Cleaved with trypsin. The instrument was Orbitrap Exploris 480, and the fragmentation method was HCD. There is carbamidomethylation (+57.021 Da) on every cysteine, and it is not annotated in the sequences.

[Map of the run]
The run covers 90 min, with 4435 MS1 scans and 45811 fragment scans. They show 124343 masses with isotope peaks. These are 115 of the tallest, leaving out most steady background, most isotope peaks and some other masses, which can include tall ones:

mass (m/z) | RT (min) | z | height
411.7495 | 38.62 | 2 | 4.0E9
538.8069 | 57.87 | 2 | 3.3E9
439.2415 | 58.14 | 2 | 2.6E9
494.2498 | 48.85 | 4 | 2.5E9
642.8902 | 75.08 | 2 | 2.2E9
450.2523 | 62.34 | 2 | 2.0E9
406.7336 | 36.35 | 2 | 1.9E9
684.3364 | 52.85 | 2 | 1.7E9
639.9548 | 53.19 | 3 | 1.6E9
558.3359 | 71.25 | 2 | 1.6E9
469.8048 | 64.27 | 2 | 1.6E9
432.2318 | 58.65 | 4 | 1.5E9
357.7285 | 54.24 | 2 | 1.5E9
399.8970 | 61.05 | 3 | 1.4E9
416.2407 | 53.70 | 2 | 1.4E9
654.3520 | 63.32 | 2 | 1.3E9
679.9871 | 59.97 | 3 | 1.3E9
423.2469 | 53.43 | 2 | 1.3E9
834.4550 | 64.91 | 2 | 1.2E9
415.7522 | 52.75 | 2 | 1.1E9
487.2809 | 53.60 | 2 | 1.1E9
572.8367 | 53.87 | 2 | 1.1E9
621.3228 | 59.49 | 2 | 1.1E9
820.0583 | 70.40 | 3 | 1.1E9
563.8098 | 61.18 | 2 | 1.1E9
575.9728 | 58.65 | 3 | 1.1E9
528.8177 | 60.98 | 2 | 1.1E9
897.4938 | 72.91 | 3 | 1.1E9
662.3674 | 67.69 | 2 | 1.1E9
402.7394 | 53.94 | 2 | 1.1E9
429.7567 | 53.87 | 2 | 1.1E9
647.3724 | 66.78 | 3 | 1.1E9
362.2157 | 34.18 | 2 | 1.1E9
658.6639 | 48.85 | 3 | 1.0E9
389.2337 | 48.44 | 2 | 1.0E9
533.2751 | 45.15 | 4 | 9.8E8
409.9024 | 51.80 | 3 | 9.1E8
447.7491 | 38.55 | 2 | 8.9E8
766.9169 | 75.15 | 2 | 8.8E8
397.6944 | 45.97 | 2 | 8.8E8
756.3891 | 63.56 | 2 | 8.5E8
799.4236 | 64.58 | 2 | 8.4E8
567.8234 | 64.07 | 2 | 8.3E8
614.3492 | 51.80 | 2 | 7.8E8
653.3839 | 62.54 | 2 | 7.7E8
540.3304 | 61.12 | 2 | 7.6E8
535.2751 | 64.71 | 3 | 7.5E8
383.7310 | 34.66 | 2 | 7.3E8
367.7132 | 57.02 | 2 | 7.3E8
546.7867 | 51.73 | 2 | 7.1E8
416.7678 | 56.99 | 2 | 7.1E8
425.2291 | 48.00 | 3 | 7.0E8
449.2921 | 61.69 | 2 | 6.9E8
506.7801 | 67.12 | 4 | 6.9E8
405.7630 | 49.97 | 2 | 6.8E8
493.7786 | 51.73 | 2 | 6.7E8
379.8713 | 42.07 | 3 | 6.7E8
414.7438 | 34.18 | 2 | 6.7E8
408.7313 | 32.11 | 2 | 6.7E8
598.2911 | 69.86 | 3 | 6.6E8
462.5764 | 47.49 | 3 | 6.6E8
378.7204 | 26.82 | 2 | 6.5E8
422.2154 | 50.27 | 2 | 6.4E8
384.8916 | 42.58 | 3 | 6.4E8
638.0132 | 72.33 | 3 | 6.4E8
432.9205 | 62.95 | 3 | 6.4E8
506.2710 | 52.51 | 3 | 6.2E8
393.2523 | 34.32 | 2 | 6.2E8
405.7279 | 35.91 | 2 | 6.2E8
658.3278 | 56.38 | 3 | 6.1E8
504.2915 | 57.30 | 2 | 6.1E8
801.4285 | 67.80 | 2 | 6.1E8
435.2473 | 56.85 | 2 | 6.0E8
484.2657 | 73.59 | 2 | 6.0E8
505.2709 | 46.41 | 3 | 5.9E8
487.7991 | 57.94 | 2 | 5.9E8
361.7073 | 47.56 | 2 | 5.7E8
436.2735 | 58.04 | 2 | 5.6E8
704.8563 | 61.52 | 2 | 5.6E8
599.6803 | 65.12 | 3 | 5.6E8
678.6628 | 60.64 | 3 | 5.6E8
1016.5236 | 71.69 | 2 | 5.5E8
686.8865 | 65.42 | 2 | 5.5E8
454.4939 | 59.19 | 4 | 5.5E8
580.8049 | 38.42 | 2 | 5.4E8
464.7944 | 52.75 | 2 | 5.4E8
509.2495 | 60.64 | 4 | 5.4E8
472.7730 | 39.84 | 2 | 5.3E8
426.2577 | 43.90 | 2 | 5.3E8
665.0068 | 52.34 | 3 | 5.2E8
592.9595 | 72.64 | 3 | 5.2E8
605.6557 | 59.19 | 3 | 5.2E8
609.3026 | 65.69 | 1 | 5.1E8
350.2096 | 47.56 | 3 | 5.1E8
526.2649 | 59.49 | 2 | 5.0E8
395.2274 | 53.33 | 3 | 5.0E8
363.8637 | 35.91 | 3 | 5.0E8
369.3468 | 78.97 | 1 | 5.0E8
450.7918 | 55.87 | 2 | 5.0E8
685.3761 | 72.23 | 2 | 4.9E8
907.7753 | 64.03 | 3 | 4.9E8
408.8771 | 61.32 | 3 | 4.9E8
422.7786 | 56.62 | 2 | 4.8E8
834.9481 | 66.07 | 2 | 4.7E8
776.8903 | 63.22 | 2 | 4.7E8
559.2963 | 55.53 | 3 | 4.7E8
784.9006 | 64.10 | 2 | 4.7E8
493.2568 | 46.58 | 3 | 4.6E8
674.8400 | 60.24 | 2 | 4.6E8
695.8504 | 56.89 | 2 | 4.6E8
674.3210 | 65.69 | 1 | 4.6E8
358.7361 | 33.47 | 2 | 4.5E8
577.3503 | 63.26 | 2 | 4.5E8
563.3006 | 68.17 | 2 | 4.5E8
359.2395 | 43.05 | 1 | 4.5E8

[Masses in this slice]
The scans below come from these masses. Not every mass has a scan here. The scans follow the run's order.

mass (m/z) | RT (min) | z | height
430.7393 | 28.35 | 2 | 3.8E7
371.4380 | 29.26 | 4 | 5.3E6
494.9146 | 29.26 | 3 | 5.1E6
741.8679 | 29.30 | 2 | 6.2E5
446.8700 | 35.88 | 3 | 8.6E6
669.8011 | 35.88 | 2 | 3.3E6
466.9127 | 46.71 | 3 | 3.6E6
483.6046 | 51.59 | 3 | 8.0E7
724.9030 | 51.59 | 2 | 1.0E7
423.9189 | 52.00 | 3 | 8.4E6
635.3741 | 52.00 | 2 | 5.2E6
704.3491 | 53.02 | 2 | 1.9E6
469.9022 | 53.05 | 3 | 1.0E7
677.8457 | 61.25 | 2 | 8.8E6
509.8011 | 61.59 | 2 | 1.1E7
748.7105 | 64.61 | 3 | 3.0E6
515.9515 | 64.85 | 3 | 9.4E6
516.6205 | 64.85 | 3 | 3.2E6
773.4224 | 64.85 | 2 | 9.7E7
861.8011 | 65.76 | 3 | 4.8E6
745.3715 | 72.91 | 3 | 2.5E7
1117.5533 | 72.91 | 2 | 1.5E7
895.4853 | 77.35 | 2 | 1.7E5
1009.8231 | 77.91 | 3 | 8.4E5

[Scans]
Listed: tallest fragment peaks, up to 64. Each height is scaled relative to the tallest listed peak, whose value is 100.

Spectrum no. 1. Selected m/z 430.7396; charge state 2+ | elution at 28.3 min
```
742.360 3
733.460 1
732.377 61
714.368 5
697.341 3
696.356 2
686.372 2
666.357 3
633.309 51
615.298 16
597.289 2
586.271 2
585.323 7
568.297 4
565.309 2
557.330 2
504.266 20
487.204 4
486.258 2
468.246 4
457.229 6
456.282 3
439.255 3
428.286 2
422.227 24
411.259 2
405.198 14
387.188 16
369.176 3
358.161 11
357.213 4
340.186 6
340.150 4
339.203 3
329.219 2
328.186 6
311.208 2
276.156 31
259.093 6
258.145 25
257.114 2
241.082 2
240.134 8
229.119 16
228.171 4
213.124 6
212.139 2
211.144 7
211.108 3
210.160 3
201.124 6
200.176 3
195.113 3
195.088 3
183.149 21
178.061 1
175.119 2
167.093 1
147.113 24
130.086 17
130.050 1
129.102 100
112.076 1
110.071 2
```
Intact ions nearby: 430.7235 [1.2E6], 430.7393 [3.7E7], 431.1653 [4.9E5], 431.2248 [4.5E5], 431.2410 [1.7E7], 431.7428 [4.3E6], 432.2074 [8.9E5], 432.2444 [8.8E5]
What each peak is: y1 +K (147.113), y2 +E (276.156), y3 +E (405.198), y4 +V (504.266), y5 +E (633.309), y6 +V (732.377), b2 +KV (228.171), b3 +E (357.213), b4 +V (456.282), b5 +E (585.323), b6 +E (714.368), y1-H2O (129.102), y1-NH3 (130.086), y2-H2O (258.145), y3-H2O (387.188), y4-H2O (486.258), y5-H2O (615.298), b2-H2O (210.160), b2-NH3 (211.144), b3-H2O (339.203), b3-NH3 (340.186), b4-NH3 (439.255), b5-NH3 (568.297), b6-H2O (696.356), b6-NH3 (697.341), a2 (200.176), a3 (329.219), a4 (428.286), a5 (557.330), a6 (686.372), precursor-NH3^2 (422.227), internal VE-CO (201.124), internal VE-H2O (211.108), internal VE (229.119), internal EE-H2O (241.082), internal EE (259.093), internal VEV (328.186), internal EVE-H2O (340.150), internal EVE (358.161), internal VEVE (457.229), internal EVEE (487.204)
What it could be:
- KVEVEEK | 99%

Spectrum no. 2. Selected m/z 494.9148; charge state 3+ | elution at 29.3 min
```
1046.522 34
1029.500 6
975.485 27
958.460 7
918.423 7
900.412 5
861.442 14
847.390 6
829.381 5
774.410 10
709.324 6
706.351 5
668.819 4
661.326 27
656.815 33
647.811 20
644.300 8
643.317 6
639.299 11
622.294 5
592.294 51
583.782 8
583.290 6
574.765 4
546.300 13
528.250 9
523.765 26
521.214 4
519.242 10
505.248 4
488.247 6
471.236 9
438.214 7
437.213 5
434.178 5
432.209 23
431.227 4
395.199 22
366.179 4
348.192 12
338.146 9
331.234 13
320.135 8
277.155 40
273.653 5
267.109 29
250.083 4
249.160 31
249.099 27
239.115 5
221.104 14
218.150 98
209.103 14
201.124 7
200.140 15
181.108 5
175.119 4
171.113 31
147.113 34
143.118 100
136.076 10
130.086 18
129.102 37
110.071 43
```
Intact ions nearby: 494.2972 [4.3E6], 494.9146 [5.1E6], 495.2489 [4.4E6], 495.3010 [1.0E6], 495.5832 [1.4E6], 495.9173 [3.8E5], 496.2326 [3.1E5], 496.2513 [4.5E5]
What each peak is: y1 +K (147.113), y4 +RNE (546.300), y4^2 (273.653), y5 +D (661.326), y6 +I (774.410), y7 +S (861.442), y7^2 (431.227), y8 +N (975.485), y8^2 (488.247), y9 +A (1046.522), y9^2 (523.765), y10^2 +H (592.294), y10^3 (395.199), y11^2 +E (656.815), y11^3 (438.214), y12^2 +V (706.351), y12^3 (471.236), b2 +AV (171.113), b4 +EH (437.213), b6 +AN (622.294), b7 +S (709.324), b12^2 (668.819), y1-H2O (129.102), y1-NH3 (130.086), y5-H2O (643.317), y5-NH3 (644.300), y8-NH3 (958.460), y9-NH3 (1029.500), y10-H2O^2 (583.290), y10-NH3^2 (583.782), y11-H2O^2 (647.811), a2 (143.118), internal HA-CO (181.108), internal SI (201.124), internal HA (209.103), internal EH-CO (239.115), internal EH-H2O (249.099), internal EH (267.109), internal EHA-H2O (320.135), internal EHA (338.146), internal VEH (366.179), Imm-H (110.071)
What it could be:
- AVEHANSIDRNEK | 99%

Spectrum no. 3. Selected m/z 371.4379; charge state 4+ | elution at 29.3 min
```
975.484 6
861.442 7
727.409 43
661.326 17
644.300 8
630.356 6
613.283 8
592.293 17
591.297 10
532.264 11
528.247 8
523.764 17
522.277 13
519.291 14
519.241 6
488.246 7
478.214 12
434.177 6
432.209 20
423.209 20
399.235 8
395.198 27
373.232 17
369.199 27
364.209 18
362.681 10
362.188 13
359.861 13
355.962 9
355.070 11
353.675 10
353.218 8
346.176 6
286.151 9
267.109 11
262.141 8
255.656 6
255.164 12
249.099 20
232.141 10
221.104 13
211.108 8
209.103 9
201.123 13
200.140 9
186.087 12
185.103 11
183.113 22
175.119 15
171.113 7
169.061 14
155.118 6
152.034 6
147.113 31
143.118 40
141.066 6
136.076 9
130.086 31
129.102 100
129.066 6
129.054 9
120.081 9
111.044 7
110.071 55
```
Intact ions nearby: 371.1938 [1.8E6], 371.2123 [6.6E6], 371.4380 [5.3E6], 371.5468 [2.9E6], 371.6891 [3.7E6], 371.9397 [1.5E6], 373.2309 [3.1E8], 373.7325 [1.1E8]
The same neutral mass as scan 2, at another charge and at about the same time. Recurring here: scan 2's y1, y5, y7, y8, y8^2, y9^2, y10^2 and y10^3.
What each peak is: y1 +K (147.113), y5 (661.326), y7 +SI (861.442), y8 +N (975.484), y8^2 (488.246), y9^2 +A (523.764), y10^2 +H (592.293), y10^3 (395.198), y12^4 +VE (353.675), b2 +AV (171.113), y1-H2O (129.102), y1-NH3 (130.086), y5-NH3 (644.300), a2 (143.118), Imm-H (110.071)
What it could be:
- AVEHANSIDRNEK | 99%

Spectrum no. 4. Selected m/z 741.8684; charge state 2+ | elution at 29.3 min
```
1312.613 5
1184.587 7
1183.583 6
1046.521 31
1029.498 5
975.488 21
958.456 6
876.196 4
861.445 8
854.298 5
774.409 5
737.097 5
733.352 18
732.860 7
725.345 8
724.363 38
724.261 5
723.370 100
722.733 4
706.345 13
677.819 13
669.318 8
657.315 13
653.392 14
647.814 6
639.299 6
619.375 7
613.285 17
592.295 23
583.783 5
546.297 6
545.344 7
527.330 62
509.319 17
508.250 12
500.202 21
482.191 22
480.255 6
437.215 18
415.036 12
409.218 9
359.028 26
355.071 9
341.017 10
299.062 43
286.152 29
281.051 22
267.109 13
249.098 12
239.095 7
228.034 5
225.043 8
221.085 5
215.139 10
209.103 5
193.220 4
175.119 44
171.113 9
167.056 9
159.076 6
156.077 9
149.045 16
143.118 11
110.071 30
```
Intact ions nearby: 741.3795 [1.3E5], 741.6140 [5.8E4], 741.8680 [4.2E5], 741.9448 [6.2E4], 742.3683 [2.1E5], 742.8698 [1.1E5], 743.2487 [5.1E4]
Same neutral mass as scan 3, in a different charge state and at about the same time. Recurring here: that scan's b2, y7, y8 and y10^2.
What each peak is: y4 (546.297), y6 +ID (774.409), y7 +S (861.445), y8 +N (975.488), y9 +A (1046.521), y10 +H (1183.583), y10^2 (592.295), y11 +E (1312.613), y12^2 +V (706.345), b2 +AV (171.113), b4 +EH (437.215), b5 +A (508.250), y8-NH3 (958.456), y9-NH3 (1029.498), y10-NH3^2 (583.783), y11-H2O^2 (647.814), a2 (143.118), a4 (409.218), a5 (480.255), precursor-H2O^2 (732.860), precursor-NH3^2 (733.352), Imm-H (110.071), y10+i (1184.587)
What it could be:
- AVEHANSIDRNEK | 99%

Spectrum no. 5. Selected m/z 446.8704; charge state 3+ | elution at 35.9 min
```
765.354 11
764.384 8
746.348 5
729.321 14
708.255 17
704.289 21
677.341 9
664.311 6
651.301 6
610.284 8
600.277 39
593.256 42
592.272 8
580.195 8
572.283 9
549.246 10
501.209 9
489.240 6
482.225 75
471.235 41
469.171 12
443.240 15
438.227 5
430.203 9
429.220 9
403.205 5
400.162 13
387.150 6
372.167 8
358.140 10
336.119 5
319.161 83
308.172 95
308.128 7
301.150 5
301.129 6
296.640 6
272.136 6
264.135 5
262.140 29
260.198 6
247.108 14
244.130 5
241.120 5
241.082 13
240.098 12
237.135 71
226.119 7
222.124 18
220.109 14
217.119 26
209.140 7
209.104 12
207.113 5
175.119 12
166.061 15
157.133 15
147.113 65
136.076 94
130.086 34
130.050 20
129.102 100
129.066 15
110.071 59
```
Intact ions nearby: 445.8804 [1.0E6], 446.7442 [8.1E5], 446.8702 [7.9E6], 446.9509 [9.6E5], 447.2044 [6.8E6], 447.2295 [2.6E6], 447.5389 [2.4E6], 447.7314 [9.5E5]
What each peak is: y1 +K (147.113), y2 +D (262.140), y3 +G (319.161), y4 +Y (482.225), y5 +Q (610.284), b2 +VH (237.135), b3 +A (308.172), b4 +Y (471.235), b5 +E (600.277), b6 +E (729.321), y1-H2O (129.102), y1-NH3 (130.086), y2-H2O (244.130), y3-H2O (301.150), y5-H2O (592.272), y5-NH3 (593.256), y5-H2O^2 (296.640), a2 (209.140), a4 (443.240), a5 (572.283), internal HA (209.104), internal YGD (336.119), internal HAY (372.167), internal EEQ (387.150), internal HAYE (501.209), Imm-H (110.071), Imm-Y (136.076)
What it could be:
- VHAYEEQYGDK | 99%

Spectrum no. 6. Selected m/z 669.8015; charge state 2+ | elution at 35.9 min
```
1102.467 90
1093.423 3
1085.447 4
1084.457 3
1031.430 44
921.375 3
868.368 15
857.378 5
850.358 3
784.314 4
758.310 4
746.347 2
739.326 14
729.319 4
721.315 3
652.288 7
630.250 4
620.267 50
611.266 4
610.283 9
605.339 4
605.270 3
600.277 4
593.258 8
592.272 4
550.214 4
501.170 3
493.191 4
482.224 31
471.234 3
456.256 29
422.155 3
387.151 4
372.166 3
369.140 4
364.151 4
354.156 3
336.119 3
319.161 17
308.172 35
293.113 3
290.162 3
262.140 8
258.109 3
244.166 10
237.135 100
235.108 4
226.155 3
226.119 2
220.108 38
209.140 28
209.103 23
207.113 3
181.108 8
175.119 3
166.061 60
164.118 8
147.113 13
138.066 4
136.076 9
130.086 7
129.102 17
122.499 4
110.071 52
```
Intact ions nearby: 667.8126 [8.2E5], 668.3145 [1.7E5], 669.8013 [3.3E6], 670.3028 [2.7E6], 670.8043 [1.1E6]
The same neutral mass as scan 5, in a different charge state and at about the same time. Recurring here: that scan's b4, b5, b6, y1, y2, y3, y4 and y5.
What each peak is: y1 +K (147.113), y2 +D (262.140), y3 +G (319.161), y4 +Y (482.224), y5 +Q (610.283), y6 +E (739.326), y7 +E (868.368), y8 +Y (1031.430), y9 +A (1102.467), y10^2 +H (620.267), b2 +VH (237.135), b3 +A (308.172), b4 +Y (471.234), b5 +E (600.277), b6 +E (729.319), b7 +Q (857.378), y1-H2O (129.102), y1-NH3 (130.086), y5-H2O (592.272), y5-NH3 (593.258), y6-H2O (721.315), y7-H2O (850.358), y9-H2O (1084.457), y9-NH3 (1085.447), y10-H2O^2 (611.266), b3-H2O (290.162), a2 (209.140), internal HA-CO (181.108), internal AY-CO (207.113), internal HA (209.103), internal AY (235.108), internal EQ (258.109), internal YE (293.113), internal YGD (336.119), internal AYE (364.151), internal EEQ-H2O (369.140), internal HAY (372.166), internal EEQ (387.151), internal YEE (422.155), internal AYEE (493.191), internal YEEQ (550.214), Imm-H (110.071), Imm-Y (136.076)
What it could be:
- VHAYEEQYGDK | 99%

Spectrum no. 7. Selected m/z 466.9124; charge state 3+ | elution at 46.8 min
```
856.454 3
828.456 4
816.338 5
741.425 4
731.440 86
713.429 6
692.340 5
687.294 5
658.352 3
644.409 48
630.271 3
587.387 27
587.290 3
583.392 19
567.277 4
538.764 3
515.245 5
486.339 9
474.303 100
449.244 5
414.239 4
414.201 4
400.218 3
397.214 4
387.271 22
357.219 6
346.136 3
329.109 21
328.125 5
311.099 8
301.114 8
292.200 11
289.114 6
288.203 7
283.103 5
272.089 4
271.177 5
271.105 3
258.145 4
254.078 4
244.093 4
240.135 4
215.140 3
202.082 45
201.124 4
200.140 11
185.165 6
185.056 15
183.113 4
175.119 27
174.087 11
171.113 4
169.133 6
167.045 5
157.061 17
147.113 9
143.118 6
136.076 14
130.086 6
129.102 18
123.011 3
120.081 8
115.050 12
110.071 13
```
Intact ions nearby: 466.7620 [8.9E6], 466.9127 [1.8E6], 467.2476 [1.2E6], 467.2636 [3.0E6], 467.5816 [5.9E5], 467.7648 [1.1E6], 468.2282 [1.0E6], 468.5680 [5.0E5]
What each peak is: y1 +R (175.119), y3 +LV (387.271), y4 +V (486.339), y5 +P (583.392), y5^2 (292.200), b4 (400.218), b5 +D (515.245), b6 +D (630.271), b7 +G (687.294), b8 +E (816.338)
What it could be:
- KGDVDDGEPVLVR | 85%

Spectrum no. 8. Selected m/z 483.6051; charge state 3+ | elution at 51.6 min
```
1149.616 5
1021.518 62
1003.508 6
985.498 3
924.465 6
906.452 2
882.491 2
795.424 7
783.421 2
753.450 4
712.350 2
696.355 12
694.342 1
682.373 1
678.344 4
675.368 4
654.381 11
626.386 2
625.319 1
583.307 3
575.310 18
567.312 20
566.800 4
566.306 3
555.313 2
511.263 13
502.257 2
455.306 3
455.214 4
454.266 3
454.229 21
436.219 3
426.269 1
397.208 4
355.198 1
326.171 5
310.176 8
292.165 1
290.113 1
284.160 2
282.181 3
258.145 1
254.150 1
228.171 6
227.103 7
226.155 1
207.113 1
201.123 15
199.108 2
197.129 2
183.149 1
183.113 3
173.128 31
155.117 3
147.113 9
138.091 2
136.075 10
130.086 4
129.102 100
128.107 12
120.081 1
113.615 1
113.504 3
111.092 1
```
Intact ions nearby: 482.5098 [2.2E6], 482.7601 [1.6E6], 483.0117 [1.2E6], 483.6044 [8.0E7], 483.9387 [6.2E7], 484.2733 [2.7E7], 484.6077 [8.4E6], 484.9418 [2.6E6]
What each peak is: y1 +K (147.113), y2 +Y (310.176), y3 +S (397.208), y3^2 (199.108), y4 +G (454.229), y5 +L (567.312), y5^2 (284.160), y6 +E (696.355), y7 +V (795.424), y8 +E (924.465), y9 +P (1021.518), y9^2 (511.263), y10 +K (1149.616), y10^2 (575.310), y12^2 +TV (675.368), b2 +VT (201.123), b6 (654.381), b7 +V (753.450), b8 +E (882.491), y1-H2O (129.102), y1-NH3 (130.086), y2-H2O (292.165), y4-H2O (436.219), y6-H2O (678.344), y8-H2O (906.452), y9-H2O (1003.508), y9-H2O^2 (502.257), y10-H2O^2 (566.306), y10-NH3^2 (566.800), b2-H2O (183.113), b3-H2O (282.181), a2 (173.128), a6 (626.386), internal KP (226.155), internal PE (227.103), internal VK (228.171), internal LGS (258.145), internal PEV (326.171), internal KPE (355.198), internal TVKP (426.269), internal VKPE (454.266), internal PEVE (455.214), internal PEVELG (625.319), Imm-Y (136.075)
What it could be:
- VTVKPEVELGSYK | 99%

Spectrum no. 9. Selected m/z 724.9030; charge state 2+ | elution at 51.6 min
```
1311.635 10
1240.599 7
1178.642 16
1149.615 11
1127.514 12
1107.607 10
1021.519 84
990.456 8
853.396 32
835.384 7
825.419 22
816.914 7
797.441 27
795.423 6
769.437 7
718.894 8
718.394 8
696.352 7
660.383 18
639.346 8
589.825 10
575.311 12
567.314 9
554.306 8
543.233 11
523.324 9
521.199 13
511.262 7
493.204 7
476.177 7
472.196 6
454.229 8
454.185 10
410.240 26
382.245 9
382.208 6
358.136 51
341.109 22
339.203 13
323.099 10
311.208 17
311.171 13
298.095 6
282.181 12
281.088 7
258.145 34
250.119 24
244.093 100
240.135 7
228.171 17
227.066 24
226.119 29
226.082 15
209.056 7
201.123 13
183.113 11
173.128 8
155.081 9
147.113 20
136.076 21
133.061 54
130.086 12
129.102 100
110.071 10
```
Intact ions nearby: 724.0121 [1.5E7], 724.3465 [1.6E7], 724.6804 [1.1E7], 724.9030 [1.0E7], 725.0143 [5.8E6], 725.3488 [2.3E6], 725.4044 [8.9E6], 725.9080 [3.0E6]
Same neutral mass as scan 8, in a different charge state and at about the same time. Shared peaks include that scan's y4, y5, y6, y7, y9, y9^2, y10 and y10^2.
What each peak is: y1 +K (147.113), y4 +GSY (454.229), y5 +L (567.314), y6 +E (696.352), y7 +V (795.423), y9 +PE (1021.519), y9^2 (511.262), y10 +K (1149.615), y10^2 (575.311), b2 +VT (201.123), y1-H2O (129.102), y1-NH3 (130.086), b2-H2O (183.113), b3-H2O (282.181), a2 (173.128), internal LGS-H2O (240.135), internal LGS (258.145), Imm-Y (136.076)
What it could be:
- VTVKPEVELGSYK | 99%

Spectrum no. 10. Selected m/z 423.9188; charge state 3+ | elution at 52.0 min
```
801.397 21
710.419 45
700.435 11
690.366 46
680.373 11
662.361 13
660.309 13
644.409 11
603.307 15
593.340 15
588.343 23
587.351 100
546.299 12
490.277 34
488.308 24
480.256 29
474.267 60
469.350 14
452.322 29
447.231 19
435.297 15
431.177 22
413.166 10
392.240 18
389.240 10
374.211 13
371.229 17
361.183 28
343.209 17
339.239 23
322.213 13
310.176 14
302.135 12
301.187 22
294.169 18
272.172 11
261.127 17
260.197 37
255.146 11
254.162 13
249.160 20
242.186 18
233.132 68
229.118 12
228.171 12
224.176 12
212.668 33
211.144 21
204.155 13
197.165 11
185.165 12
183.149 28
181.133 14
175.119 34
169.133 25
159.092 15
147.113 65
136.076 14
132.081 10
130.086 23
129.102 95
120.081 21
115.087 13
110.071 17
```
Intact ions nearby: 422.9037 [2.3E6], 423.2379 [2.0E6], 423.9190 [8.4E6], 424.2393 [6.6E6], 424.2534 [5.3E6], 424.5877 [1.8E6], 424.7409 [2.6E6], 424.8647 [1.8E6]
What each peak is: y1 +K (147.113), y2 +I (260.197), y3 +E (389.240), y4 +V (488.308), y6 +SD (690.366), b2 +KL (242.186), b3 +P (339.239), b4 +I (452.322), y1-H2O (129.102), y1-NH3 (130.086), y3-H2O (371.229), y7-NH3 (801.397), b2-H2O (224.176), b3-NH3 (322.213), b4-NH3 (435.297), internal SDV (302.135), internal SDVE (431.177)
What it could be:
- KLPIQSDVEIK | 99%
Looks chimeric with: M(+15.99)IIIGER [z=2] - y1 (175.119), b2 (261.127), y3 (361.183), b3 (374.211), y4 (474.267), y5 (587.351), y6 (700.435)

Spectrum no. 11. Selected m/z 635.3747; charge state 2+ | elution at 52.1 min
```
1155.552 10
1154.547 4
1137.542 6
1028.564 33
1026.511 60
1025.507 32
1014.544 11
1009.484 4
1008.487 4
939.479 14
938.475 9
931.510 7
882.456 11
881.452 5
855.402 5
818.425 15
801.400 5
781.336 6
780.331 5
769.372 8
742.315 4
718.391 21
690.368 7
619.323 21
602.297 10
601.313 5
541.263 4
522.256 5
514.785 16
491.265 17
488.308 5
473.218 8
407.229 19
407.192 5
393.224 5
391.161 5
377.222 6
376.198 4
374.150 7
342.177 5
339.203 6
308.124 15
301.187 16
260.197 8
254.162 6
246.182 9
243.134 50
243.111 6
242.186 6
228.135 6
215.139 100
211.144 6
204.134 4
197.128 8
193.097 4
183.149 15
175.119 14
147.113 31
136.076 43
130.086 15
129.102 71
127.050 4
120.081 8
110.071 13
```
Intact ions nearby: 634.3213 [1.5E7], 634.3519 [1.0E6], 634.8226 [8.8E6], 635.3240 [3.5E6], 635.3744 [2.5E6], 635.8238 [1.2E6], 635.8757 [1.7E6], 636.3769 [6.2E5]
Same neutral mass as scan 10, at another charge and at about the same time. The peaks in common include scan 10's b2, y1, y2, y4 and y6.
What each peak is: y1 +K (147.113), y2 +I (260.197), y4 +VE (488.308), y6 +SD (690.368), y7 +Q (818.425), y8 +I (931.510), y9 +P (1028.564), y9^2 (514.785), b2 +KL (242.186), y1-H2O (129.102), y1-NH3 (130.086), y7-NH3 (801.400)
What it could be:
- KLPIQSDVEIK | 99%
Looks chimeric with: LESGYVQNMVK [z=2] - b2 (243.134), y2 (246.182), y3 (377.222), y4 (491.265), y5 (619.323), y6 (718.391), y7 (881.452), y8 (938.475), y9 (1025.507), y10 (1154.547)

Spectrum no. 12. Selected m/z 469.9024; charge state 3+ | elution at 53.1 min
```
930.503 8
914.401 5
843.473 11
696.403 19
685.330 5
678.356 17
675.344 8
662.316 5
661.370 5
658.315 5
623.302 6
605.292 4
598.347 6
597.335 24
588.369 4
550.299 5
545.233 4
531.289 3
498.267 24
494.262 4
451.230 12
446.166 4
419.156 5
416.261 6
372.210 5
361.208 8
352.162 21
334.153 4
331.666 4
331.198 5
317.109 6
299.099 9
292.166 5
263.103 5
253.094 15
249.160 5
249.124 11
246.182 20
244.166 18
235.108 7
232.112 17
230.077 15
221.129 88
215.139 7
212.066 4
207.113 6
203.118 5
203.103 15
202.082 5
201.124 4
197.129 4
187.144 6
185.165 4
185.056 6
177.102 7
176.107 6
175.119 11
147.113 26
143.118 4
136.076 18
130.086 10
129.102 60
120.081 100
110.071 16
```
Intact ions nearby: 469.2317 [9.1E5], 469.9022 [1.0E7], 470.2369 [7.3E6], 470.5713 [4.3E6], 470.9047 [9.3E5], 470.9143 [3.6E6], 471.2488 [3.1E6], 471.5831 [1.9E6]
What each peak is: y1 +K (147.113), y2 +V (246.182), y3 +D (361.208), y4 +H (498.267), y5 +V (597.335), y6 +V (696.403), y7 +F (843.473), y8 +S (930.503), b2 +TF (249.124), y1-H2O (129.102), y1-NH3 (130.086), a2 (221.129), internal NS (202.082), internal SF-CO (207.113), internal DN (230.077), internal SF (235.108), internal HD (253.094), internal FD (263.103), internal DNS-H2O (299.099), internal DNS (317.109), internal VHD (352.162), internal VVHD (451.230), Imm-H (110.071), Imm-F (120.081)
What it could be:
- TFDNSFVVHDVK | 99%

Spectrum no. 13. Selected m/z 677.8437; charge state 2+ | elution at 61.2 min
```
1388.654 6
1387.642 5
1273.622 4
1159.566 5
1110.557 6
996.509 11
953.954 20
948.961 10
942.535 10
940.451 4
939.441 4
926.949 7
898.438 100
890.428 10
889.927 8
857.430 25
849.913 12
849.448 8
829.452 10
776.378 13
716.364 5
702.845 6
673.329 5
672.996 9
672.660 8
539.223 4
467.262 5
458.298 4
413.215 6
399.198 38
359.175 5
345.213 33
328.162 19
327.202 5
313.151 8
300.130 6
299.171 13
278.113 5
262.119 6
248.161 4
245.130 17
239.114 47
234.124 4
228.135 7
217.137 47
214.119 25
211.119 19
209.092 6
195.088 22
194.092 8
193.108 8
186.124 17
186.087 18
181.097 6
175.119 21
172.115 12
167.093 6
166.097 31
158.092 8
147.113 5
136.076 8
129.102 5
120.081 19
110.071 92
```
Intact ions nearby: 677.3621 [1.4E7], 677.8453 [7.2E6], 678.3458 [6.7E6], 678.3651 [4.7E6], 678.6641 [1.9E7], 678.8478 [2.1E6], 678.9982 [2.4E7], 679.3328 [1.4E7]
What each peak is: y1 +K (147.113), y2 +T (248.161), y3 +P (345.213), y4 +I (458.298), y7 +NYN (849.448), y8 +F (996.509), y9 +N (1110.557), b2 +ML (245.130), b3 +N (359.175), y1-H2O (129.102), y3-H2O (327.202), a2 (217.137), Imm-F (120.081), Imm-Y (136.076)
What it could be:
- MLNFNYNIPTK | 99%

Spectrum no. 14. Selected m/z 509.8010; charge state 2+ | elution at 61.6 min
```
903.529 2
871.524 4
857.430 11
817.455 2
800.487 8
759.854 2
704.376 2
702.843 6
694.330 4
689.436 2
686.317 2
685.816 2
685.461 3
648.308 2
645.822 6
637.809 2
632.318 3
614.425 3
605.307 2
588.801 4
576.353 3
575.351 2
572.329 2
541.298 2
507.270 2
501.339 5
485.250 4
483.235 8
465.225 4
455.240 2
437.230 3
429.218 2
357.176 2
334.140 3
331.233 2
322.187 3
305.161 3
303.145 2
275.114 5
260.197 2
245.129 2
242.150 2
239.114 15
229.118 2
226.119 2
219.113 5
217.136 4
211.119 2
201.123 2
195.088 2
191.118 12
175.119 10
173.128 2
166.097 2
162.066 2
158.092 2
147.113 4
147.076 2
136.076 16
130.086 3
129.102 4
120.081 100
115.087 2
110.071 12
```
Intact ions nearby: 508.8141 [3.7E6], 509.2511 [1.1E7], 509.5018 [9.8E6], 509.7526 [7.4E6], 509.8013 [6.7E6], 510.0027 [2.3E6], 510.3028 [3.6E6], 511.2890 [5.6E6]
What each peak is: y1 +K (147.113), y2 +I (260.197), y3 +A (331.233), y5 +GL (501.339), y6 +I (614.425), y7 +A (685.461), y8 +D (800.487), y9 +A (871.524), b2 +FA (219.113), b3 +D (334.140), y1-H2O (129.102), y1-NH3 (130.086), a2 (191.118), internal AIG (242.150), internal DAIG (357.176), Imm-F (120.081)
What it could be:
- FADAIGLAIK | 99%
Looks chimeric with: HTPFFNNYRPQFYFR [z=4] - y1 (175.119), b2 (239.114), y2 (322.187), b4 (483.235), y3 (485.250), y4 (632.318), y6 (857.430)

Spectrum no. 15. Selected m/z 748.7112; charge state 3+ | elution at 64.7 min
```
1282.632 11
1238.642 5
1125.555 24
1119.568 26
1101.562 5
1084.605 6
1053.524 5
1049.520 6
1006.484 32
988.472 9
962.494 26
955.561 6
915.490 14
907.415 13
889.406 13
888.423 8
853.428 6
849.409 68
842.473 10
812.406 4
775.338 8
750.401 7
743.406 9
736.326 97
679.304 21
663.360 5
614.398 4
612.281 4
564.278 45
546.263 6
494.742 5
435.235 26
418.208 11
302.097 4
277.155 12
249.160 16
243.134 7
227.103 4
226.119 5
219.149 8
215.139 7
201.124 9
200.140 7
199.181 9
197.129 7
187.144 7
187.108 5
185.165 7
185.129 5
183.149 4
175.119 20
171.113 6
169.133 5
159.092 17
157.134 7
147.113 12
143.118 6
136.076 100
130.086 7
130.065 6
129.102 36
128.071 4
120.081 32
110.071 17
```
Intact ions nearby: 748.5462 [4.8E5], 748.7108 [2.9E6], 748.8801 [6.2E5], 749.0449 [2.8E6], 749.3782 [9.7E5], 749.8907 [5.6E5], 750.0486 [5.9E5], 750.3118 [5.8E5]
What each peak is: y1 +R (175.119), y3 +PY (435.235), y4 +E (564.278), y5 +D (679.304), y6 +G (736.326), y7 +I (849.409), y8 +L (962.494), y9 +Y (1125.555), y10 +I (1238.642), b2 +AK (200.140), b8 (907.415), b9 +V (1006.484), b10 +I (1119.568), b11 +Y (1282.632), y3-NH3 (418.208), y4-H2O (546.263), b8-H2O (889.406), b9-H2O (988.472), b9-H2O^2 (494.742), b10-H2O (1101.562), internal IG-CO (143.118), internal IG (171.113), internal TV (201.124), internal EP (227.103), internal IY-CO (249.160), internal IY (277.155), internal GDE (302.097), Imm-Y (136.076)
What it could be:
- AKQEEYGTVIYLIGDEPYR | 99%

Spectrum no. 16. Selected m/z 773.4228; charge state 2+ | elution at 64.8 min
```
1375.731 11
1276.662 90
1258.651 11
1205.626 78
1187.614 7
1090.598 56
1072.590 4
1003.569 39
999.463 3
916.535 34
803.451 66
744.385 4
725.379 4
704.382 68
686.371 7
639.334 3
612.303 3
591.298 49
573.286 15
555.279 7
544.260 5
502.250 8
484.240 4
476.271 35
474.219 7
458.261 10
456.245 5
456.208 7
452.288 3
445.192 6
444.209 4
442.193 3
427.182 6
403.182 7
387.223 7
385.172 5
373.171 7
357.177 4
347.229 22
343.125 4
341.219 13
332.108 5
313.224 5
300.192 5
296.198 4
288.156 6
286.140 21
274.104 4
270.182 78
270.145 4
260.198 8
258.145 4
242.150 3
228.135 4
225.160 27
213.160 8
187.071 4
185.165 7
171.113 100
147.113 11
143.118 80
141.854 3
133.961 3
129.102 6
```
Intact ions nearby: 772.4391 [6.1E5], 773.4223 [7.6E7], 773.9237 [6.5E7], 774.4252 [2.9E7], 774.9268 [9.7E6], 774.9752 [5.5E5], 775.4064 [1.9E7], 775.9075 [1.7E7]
What each peak is: y1 +K (147.113), y2 +L (260.198), y3 +S (347.229), y4 +E (476.271), y5 +D (591.298), y6 +I (704.382), y7 +V (803.451), y8 +L (916.535), y9 +S (1003.569), y10 +S (1090.598), y11 +D (1205.626), y12 +A (1276.662), y13 +V (1375.731), b2 +GL (171.113), b3 +V (270.182), b4 +A (341.219), b5 +D (456.245), y1-H2O (129.102), y4-H2O (458.261), y5-H2O (573.286), y6-H2O (686.371), y10-H2O (1072.590), y11-H2O (1187.614), y12-H2O (1258.651), b7-H2O (612.303), b8-H2O (725.379), a2 (143.118), a4 (313.224), internal LV-CO (185.165), internal AD (187.071), internal LV (213.160), internal SSL-H2O (270.145), internal ADS (274.104), internal VAD (286.140), internal SSL (288.156), internal SLV (300.192), internal DES (332.108), internal VADS (373.171), internal SSLV (387.223), internal DSSL (403.182), internal IDES (445.192)
What it could be:
- GLVADSSLVIDESLK | 99%

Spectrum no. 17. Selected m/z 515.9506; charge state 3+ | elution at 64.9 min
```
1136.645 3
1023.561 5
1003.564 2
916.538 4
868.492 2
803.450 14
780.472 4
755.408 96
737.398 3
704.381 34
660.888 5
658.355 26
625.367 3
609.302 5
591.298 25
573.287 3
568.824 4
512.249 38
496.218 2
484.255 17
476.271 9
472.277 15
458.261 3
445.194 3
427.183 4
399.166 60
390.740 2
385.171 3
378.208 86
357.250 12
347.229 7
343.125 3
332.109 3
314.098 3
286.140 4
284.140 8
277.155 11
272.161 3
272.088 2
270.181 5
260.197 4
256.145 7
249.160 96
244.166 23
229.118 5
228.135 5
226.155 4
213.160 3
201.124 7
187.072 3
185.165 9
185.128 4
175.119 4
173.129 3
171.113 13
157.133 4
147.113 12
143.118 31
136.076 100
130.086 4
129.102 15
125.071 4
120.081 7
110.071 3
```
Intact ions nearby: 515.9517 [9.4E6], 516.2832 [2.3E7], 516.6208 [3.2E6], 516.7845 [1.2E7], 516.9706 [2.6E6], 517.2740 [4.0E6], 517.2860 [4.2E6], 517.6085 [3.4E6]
Same neutral mass as scan 16, at another charge and at about the same time. Shared peaks include scan 16's y2, y3, y4, y5, y6, y7, y8 and y9.
What each peak is: y1 +K (147.113), y2 +L (260.197), y3 +S (347.229), y4 +E (476.271), y5 +D (591.298), y6 +I (704.381), y7 +V (803.450), y8 +L (916.538), y9 +S (1003.564), b2 +GL (171.113), b3 +V (270.181), y1-H2O (129.102), y1-NH3 (130.086), y4-H2O (458.261), y5-H2O (573.287), a2 (143.118)
What it could be:
- GLVADSSLVIDESLK | 99%

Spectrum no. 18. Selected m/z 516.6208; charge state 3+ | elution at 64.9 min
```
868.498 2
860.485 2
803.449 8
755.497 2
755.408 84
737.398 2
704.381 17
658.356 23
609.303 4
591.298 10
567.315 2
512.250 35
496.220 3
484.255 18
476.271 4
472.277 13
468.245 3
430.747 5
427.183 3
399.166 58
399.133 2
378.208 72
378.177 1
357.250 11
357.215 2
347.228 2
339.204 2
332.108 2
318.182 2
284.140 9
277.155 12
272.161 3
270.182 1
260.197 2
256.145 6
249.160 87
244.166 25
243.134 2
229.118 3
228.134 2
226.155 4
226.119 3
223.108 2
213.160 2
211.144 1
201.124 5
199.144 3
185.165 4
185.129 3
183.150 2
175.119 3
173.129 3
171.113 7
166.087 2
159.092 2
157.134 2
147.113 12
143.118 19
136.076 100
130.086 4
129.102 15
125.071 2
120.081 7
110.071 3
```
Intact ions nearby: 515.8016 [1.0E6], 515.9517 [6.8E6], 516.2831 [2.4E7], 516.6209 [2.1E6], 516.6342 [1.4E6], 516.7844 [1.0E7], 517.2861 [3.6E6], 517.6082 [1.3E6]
What each peak is: y1 +K (147.113), y2 +L (260.197), y3 +S (347.228), y4 +E (476.271), y5 +D (591.298), y6 +I (704.381), y7 +V (803.449), b2 +GL (171.113), b3 +V (270.182), y1-H2O (129.102), y1-NH3 (130.086), a2 (143.118)
What it could be:
- GLVADSSLVIDESLK picked at isotope +2 | 90%

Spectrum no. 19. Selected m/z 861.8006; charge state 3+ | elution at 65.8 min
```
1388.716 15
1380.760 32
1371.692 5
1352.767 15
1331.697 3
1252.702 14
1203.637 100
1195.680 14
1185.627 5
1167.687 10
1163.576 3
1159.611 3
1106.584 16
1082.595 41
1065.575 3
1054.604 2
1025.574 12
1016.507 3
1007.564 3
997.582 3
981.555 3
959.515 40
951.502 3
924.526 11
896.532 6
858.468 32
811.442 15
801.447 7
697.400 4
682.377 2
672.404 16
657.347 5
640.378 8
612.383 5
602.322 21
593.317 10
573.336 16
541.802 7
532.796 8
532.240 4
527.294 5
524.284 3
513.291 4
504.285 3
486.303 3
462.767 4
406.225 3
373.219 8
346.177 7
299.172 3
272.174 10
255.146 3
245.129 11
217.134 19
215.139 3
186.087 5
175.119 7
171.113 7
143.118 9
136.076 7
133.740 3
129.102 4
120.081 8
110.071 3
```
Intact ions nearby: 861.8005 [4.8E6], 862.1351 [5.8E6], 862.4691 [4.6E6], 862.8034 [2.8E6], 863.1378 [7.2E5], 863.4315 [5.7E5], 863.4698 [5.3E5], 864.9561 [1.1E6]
What each peak is: y1 +R (175.119), y2 +P (272.174), y3 +T (373.219), y4 +L (486.303), y5 +S (573.336), y6 +V (672.404), y7 +E (801.447), y8 +G (858.468), y9 +T (959.515), y10 +F (1106.584), y11 +P (1203.637), y11^2 (602.322), y12 +Q (1331.697), y13 +G (1388.716), b4 (527.294), b5 +I (640.378), b6 +G (697.400), b7 +N (811.442), b7^2 (406.225), b8 +L (924.526), b8^2 (462.767), b9 +T (1025.574), b9^2 (513.291), b10 +G (1082.595), b10^2 (541.802), b11 +I (1195.680), b12 +G (1252.702), b13 +Q (1380.760), y2-NH3 (255.146), y11-H2O (1185.627), y11-H2O^2 (593.317), y12-H2O^2 (657.347), y13-NH3 (1371.692), b9-H2O (1007.564), b9-H2O^2 (504.285), b10-NH3 (1065.575), b10-H2O^2 (532.796), b13-NH3^2 (682.377), a5 (612.383), a8 (896.532), a9 (997.582), a10 (1054.604), a11 (1167.687), a13 (1352.767), internal IG-CO (143.118), internal IG (171.113), internal GQ (186.087), internal LT (215.139), internal PF-CO (217.134), internal PF (245.129), internal QIG (299.172), internal PFT (346.177), internal PFTGE (532.240), Imm-F (120.081)
What it could be:
- IREQIGNLTGIGQPFTGEVSLTPR | 99%

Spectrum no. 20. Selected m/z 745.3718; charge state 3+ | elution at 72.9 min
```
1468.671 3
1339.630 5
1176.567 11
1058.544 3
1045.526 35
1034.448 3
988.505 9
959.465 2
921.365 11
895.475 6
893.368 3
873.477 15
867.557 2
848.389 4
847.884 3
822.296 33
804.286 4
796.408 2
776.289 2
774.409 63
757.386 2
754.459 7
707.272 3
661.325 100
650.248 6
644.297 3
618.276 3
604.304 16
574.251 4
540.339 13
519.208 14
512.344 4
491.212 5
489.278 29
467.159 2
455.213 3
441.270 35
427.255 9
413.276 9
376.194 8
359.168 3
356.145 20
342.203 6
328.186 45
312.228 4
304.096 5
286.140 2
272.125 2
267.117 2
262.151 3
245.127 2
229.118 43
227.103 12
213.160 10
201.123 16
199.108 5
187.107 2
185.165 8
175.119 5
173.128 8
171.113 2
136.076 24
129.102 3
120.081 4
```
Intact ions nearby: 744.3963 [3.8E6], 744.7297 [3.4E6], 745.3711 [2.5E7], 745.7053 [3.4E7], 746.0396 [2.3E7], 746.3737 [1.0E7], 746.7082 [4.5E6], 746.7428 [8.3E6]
What each peak is: y1 +R (175.119), y2 +S (262.151), y3 +N (376.194), y4 +I (489.278), y5 +D (604.304), y6 +G (661.325), y7 +I (774.409), y8 +V (873.477), y9 +D (988.505), y10 +G (1045.526), y11 +M (1176.567), y12 +Y (1339.630), y13 +E (1468.671), y15^2 +PE (847.884), b2 +VE (229.118), b3 +V (328.186), b4 +I (441.270), b5 +V (540.339), b8 +PEE (895.475), b9 +Y (1058.544), y2-NH3 (245.127), y3-NH3 (359.168), y6-NH3 (644.297), y7-NH3 (757.386), a2 (201.123), a4 (413.276), a5 (512.344), internal IG (171.113), internal VI-CO (185.165), internal PE-CO (199.108), internal VI (213.160), internal PE (227.103), internal GDV (272.125), internal IGD (286.140), internal MGD (304.096), internal VIV (312.228), internal EVI (342.203), internal PEE (356.145), internal VPEE (455.213), internal YMGD (467.159), internal PEEY (519.208), internal PEEYM (650.248), internal PEEYMG (707.272), Imm-Y (136.076), y15^2+i (848.389)
What it could be:
- VEVIVPEEYMGDVIGDINSR | 99%

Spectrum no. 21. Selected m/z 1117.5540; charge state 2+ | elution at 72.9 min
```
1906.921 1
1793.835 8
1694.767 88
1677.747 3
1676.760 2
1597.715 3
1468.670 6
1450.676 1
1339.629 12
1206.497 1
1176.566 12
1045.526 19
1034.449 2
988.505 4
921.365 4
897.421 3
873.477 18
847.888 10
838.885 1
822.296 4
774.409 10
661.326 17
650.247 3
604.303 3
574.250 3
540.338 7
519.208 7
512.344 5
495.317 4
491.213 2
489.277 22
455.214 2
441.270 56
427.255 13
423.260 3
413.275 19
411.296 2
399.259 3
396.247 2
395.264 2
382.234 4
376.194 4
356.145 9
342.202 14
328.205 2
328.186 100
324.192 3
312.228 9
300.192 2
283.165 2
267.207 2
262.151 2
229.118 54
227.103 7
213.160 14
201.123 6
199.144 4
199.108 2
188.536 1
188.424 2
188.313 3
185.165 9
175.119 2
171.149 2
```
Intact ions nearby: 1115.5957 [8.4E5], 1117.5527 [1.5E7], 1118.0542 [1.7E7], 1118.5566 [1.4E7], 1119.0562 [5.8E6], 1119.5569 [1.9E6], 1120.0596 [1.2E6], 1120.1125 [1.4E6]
Same neutral mass as scan 20, at another charge and at about the same time. Shared peaks include that scan's y7, y8, y9, y10, y11, y12, y13 and y15^2.
What each peak is: y1 +R (175.119), y2 +S (262.151), y3 +N (376.194), y4 +I (489.277), y5 +D (604.303), y6 +G (661.326), y7 +I (774.409), y8 +V (873.477), y9 +D (988.505), y10 +G (1045.526), y11 +M (1176.566), y12 +Y (1339.629), y13 +E (1468.670), y14 +E (1597.715), y15 +P (1694.767), y15^2 (847.888), y16 +V (1793.835), y16^2 (897.421), y17 +I (1906.921), b2 +VE (229.118), b3 +V (328.186), b4 +I (441.270), b5 +V (540.338), y15-H2O (1676.760), y15-NH3 (1677.747), y15-H2O^2 (838.885), b4-H2O (423.260), a2 (201.123), a3 (300.192), a4 (413.275), a5 (512.344), internal VI-CO (185.165), internal PE-CO (199.108), internal VI (213.160), internal PE (227.103), internal VIV (312.228), internal EVI-H2O (324.192), internal EVI (342.202), internal PEE (356.145), internal VPEE (455.214), internal PEEY (519.208), internal PEEYM (650.247)
What it could be:
- VEVIVPEEYMGDVIGDINSR | 99%

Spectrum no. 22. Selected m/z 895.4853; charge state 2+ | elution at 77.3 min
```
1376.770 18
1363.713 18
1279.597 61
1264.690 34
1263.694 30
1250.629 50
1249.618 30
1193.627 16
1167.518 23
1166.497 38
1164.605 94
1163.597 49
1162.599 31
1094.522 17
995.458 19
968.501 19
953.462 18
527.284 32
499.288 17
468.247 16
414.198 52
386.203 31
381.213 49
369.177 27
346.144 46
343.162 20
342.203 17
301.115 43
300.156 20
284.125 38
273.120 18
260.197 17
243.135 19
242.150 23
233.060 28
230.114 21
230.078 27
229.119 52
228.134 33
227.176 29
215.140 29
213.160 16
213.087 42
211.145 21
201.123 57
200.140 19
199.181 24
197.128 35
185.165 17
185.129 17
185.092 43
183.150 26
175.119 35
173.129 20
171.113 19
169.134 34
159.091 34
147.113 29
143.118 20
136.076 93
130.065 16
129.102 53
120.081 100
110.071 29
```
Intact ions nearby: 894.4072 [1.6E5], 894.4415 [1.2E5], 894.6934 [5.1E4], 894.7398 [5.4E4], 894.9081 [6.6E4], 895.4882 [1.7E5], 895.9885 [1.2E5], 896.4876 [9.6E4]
What each peak is: y1 +K (147.113), y2 +I (260.197), y11 (1263.694), y12 +L (1376.770), b3 +GGD (230.078), b4 +A (301.115), b5 +L (414.198), b6 +L (527.284), y1-H2O (129.102), a4 (273.120), a5 (386.203), a6 (499.288), internal DAL (300.156), internal VLE (342.203), Imm-Y (136.076), y11+i (1264.690)
What it could be:
- GGDALLVGDDVLEYIIK | 90%

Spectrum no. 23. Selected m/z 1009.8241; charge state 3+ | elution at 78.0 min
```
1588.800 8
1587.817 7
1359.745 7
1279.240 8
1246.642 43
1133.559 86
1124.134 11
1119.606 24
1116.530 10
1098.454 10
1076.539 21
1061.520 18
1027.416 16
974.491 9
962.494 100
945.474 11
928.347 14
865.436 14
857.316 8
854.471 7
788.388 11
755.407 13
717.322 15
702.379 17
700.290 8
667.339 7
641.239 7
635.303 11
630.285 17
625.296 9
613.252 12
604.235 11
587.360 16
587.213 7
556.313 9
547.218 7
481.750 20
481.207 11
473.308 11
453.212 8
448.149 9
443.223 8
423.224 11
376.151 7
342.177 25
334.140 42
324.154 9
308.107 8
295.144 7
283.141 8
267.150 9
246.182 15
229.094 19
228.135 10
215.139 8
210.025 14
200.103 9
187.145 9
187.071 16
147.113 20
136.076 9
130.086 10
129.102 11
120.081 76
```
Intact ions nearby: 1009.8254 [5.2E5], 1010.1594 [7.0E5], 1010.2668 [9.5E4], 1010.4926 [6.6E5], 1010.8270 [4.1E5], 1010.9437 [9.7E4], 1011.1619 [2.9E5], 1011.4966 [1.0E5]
What each peak is: y1 +K (147.113), y2 +V (246.182), y4 +NI (473.308), y6 +DN (702.379), y7 +Y (865.436), y8 +P (962.494), y8^2 (481.750), y9 +N (1076.539), y10 +G (1133.559), y11 +L (1246.642), y14 +NNL (1587.817), b2 +GE (187.071), b3 +F (334.140), b4 +F (481.207), b5 +C (641.239), b7 +SE (857.316), b8 +A (928.347), b9 +V (1027.416), b10 +A (1098.454), y1-H2O (129.102), y1-NH3 (130.086), y8-NH3 (945.474), y10-NH3 (1116.530), a4 (453.212), internal TI-CO (187.145), internal AQ (200.103), internal TI (215.139), internal IN (228.135), internal NN (229.094), internal FF-CO (267.150), internal FF (295.144), internal FC (308.107), internal INN (342.177), internal PYD (376.151), internal TINN (443.223), internal CSEA (448.149), internal PYDNN (604.235), internal PYDNNI (717.322), Imm-F (120.081), Imm-Y (136.076)
What it could be:
- GEFFCSEAVAQTINNLLGNPYDNNIVK | 99%

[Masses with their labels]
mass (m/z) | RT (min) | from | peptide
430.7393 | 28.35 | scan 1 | KVEVEEK
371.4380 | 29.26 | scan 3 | AVEHANSIDRNEK
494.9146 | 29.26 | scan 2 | AVEHANSIDRNEK
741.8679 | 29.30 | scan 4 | AVEHANSIDRNEK
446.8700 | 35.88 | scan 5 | VHAYEEQYGDK
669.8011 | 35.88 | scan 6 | VHAYEEQYGDK
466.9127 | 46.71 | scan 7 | KGDVDDGEPVLVR
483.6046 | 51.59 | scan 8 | VTVKPEVELGSYK
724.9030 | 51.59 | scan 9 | VTVKPEVELGSYK
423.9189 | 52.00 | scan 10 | KLPIQSDVEIK
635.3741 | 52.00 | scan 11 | KLPIQSDVEIK
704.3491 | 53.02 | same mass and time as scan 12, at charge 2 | TFDNSFVVHDVK
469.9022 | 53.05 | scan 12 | TFDNSFVVHDVK
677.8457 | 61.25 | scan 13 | MLNFNYNIPTK
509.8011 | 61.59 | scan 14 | FADAIGLAIK
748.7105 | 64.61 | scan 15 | AKQEEYGTVIYLIGDEPYR
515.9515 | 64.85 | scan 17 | GLVADSSLVIDESLK
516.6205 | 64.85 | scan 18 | GLVADSSLVIDESLK picked at isotope +2
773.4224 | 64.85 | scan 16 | GLVADSSLVIDESLK
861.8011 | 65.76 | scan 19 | IREQIGNLTGIGQPFTGEVSLTPR
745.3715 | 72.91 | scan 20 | VEVIVPEEYMGDVIGDINSR
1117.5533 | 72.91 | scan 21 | VEVIVPEEYMGDVIGDINSR
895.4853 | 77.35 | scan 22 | GGDALLVGDDVLEYIIK
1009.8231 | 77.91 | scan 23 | GEFFCSEAVAQTINNLLGNPYDNNIVK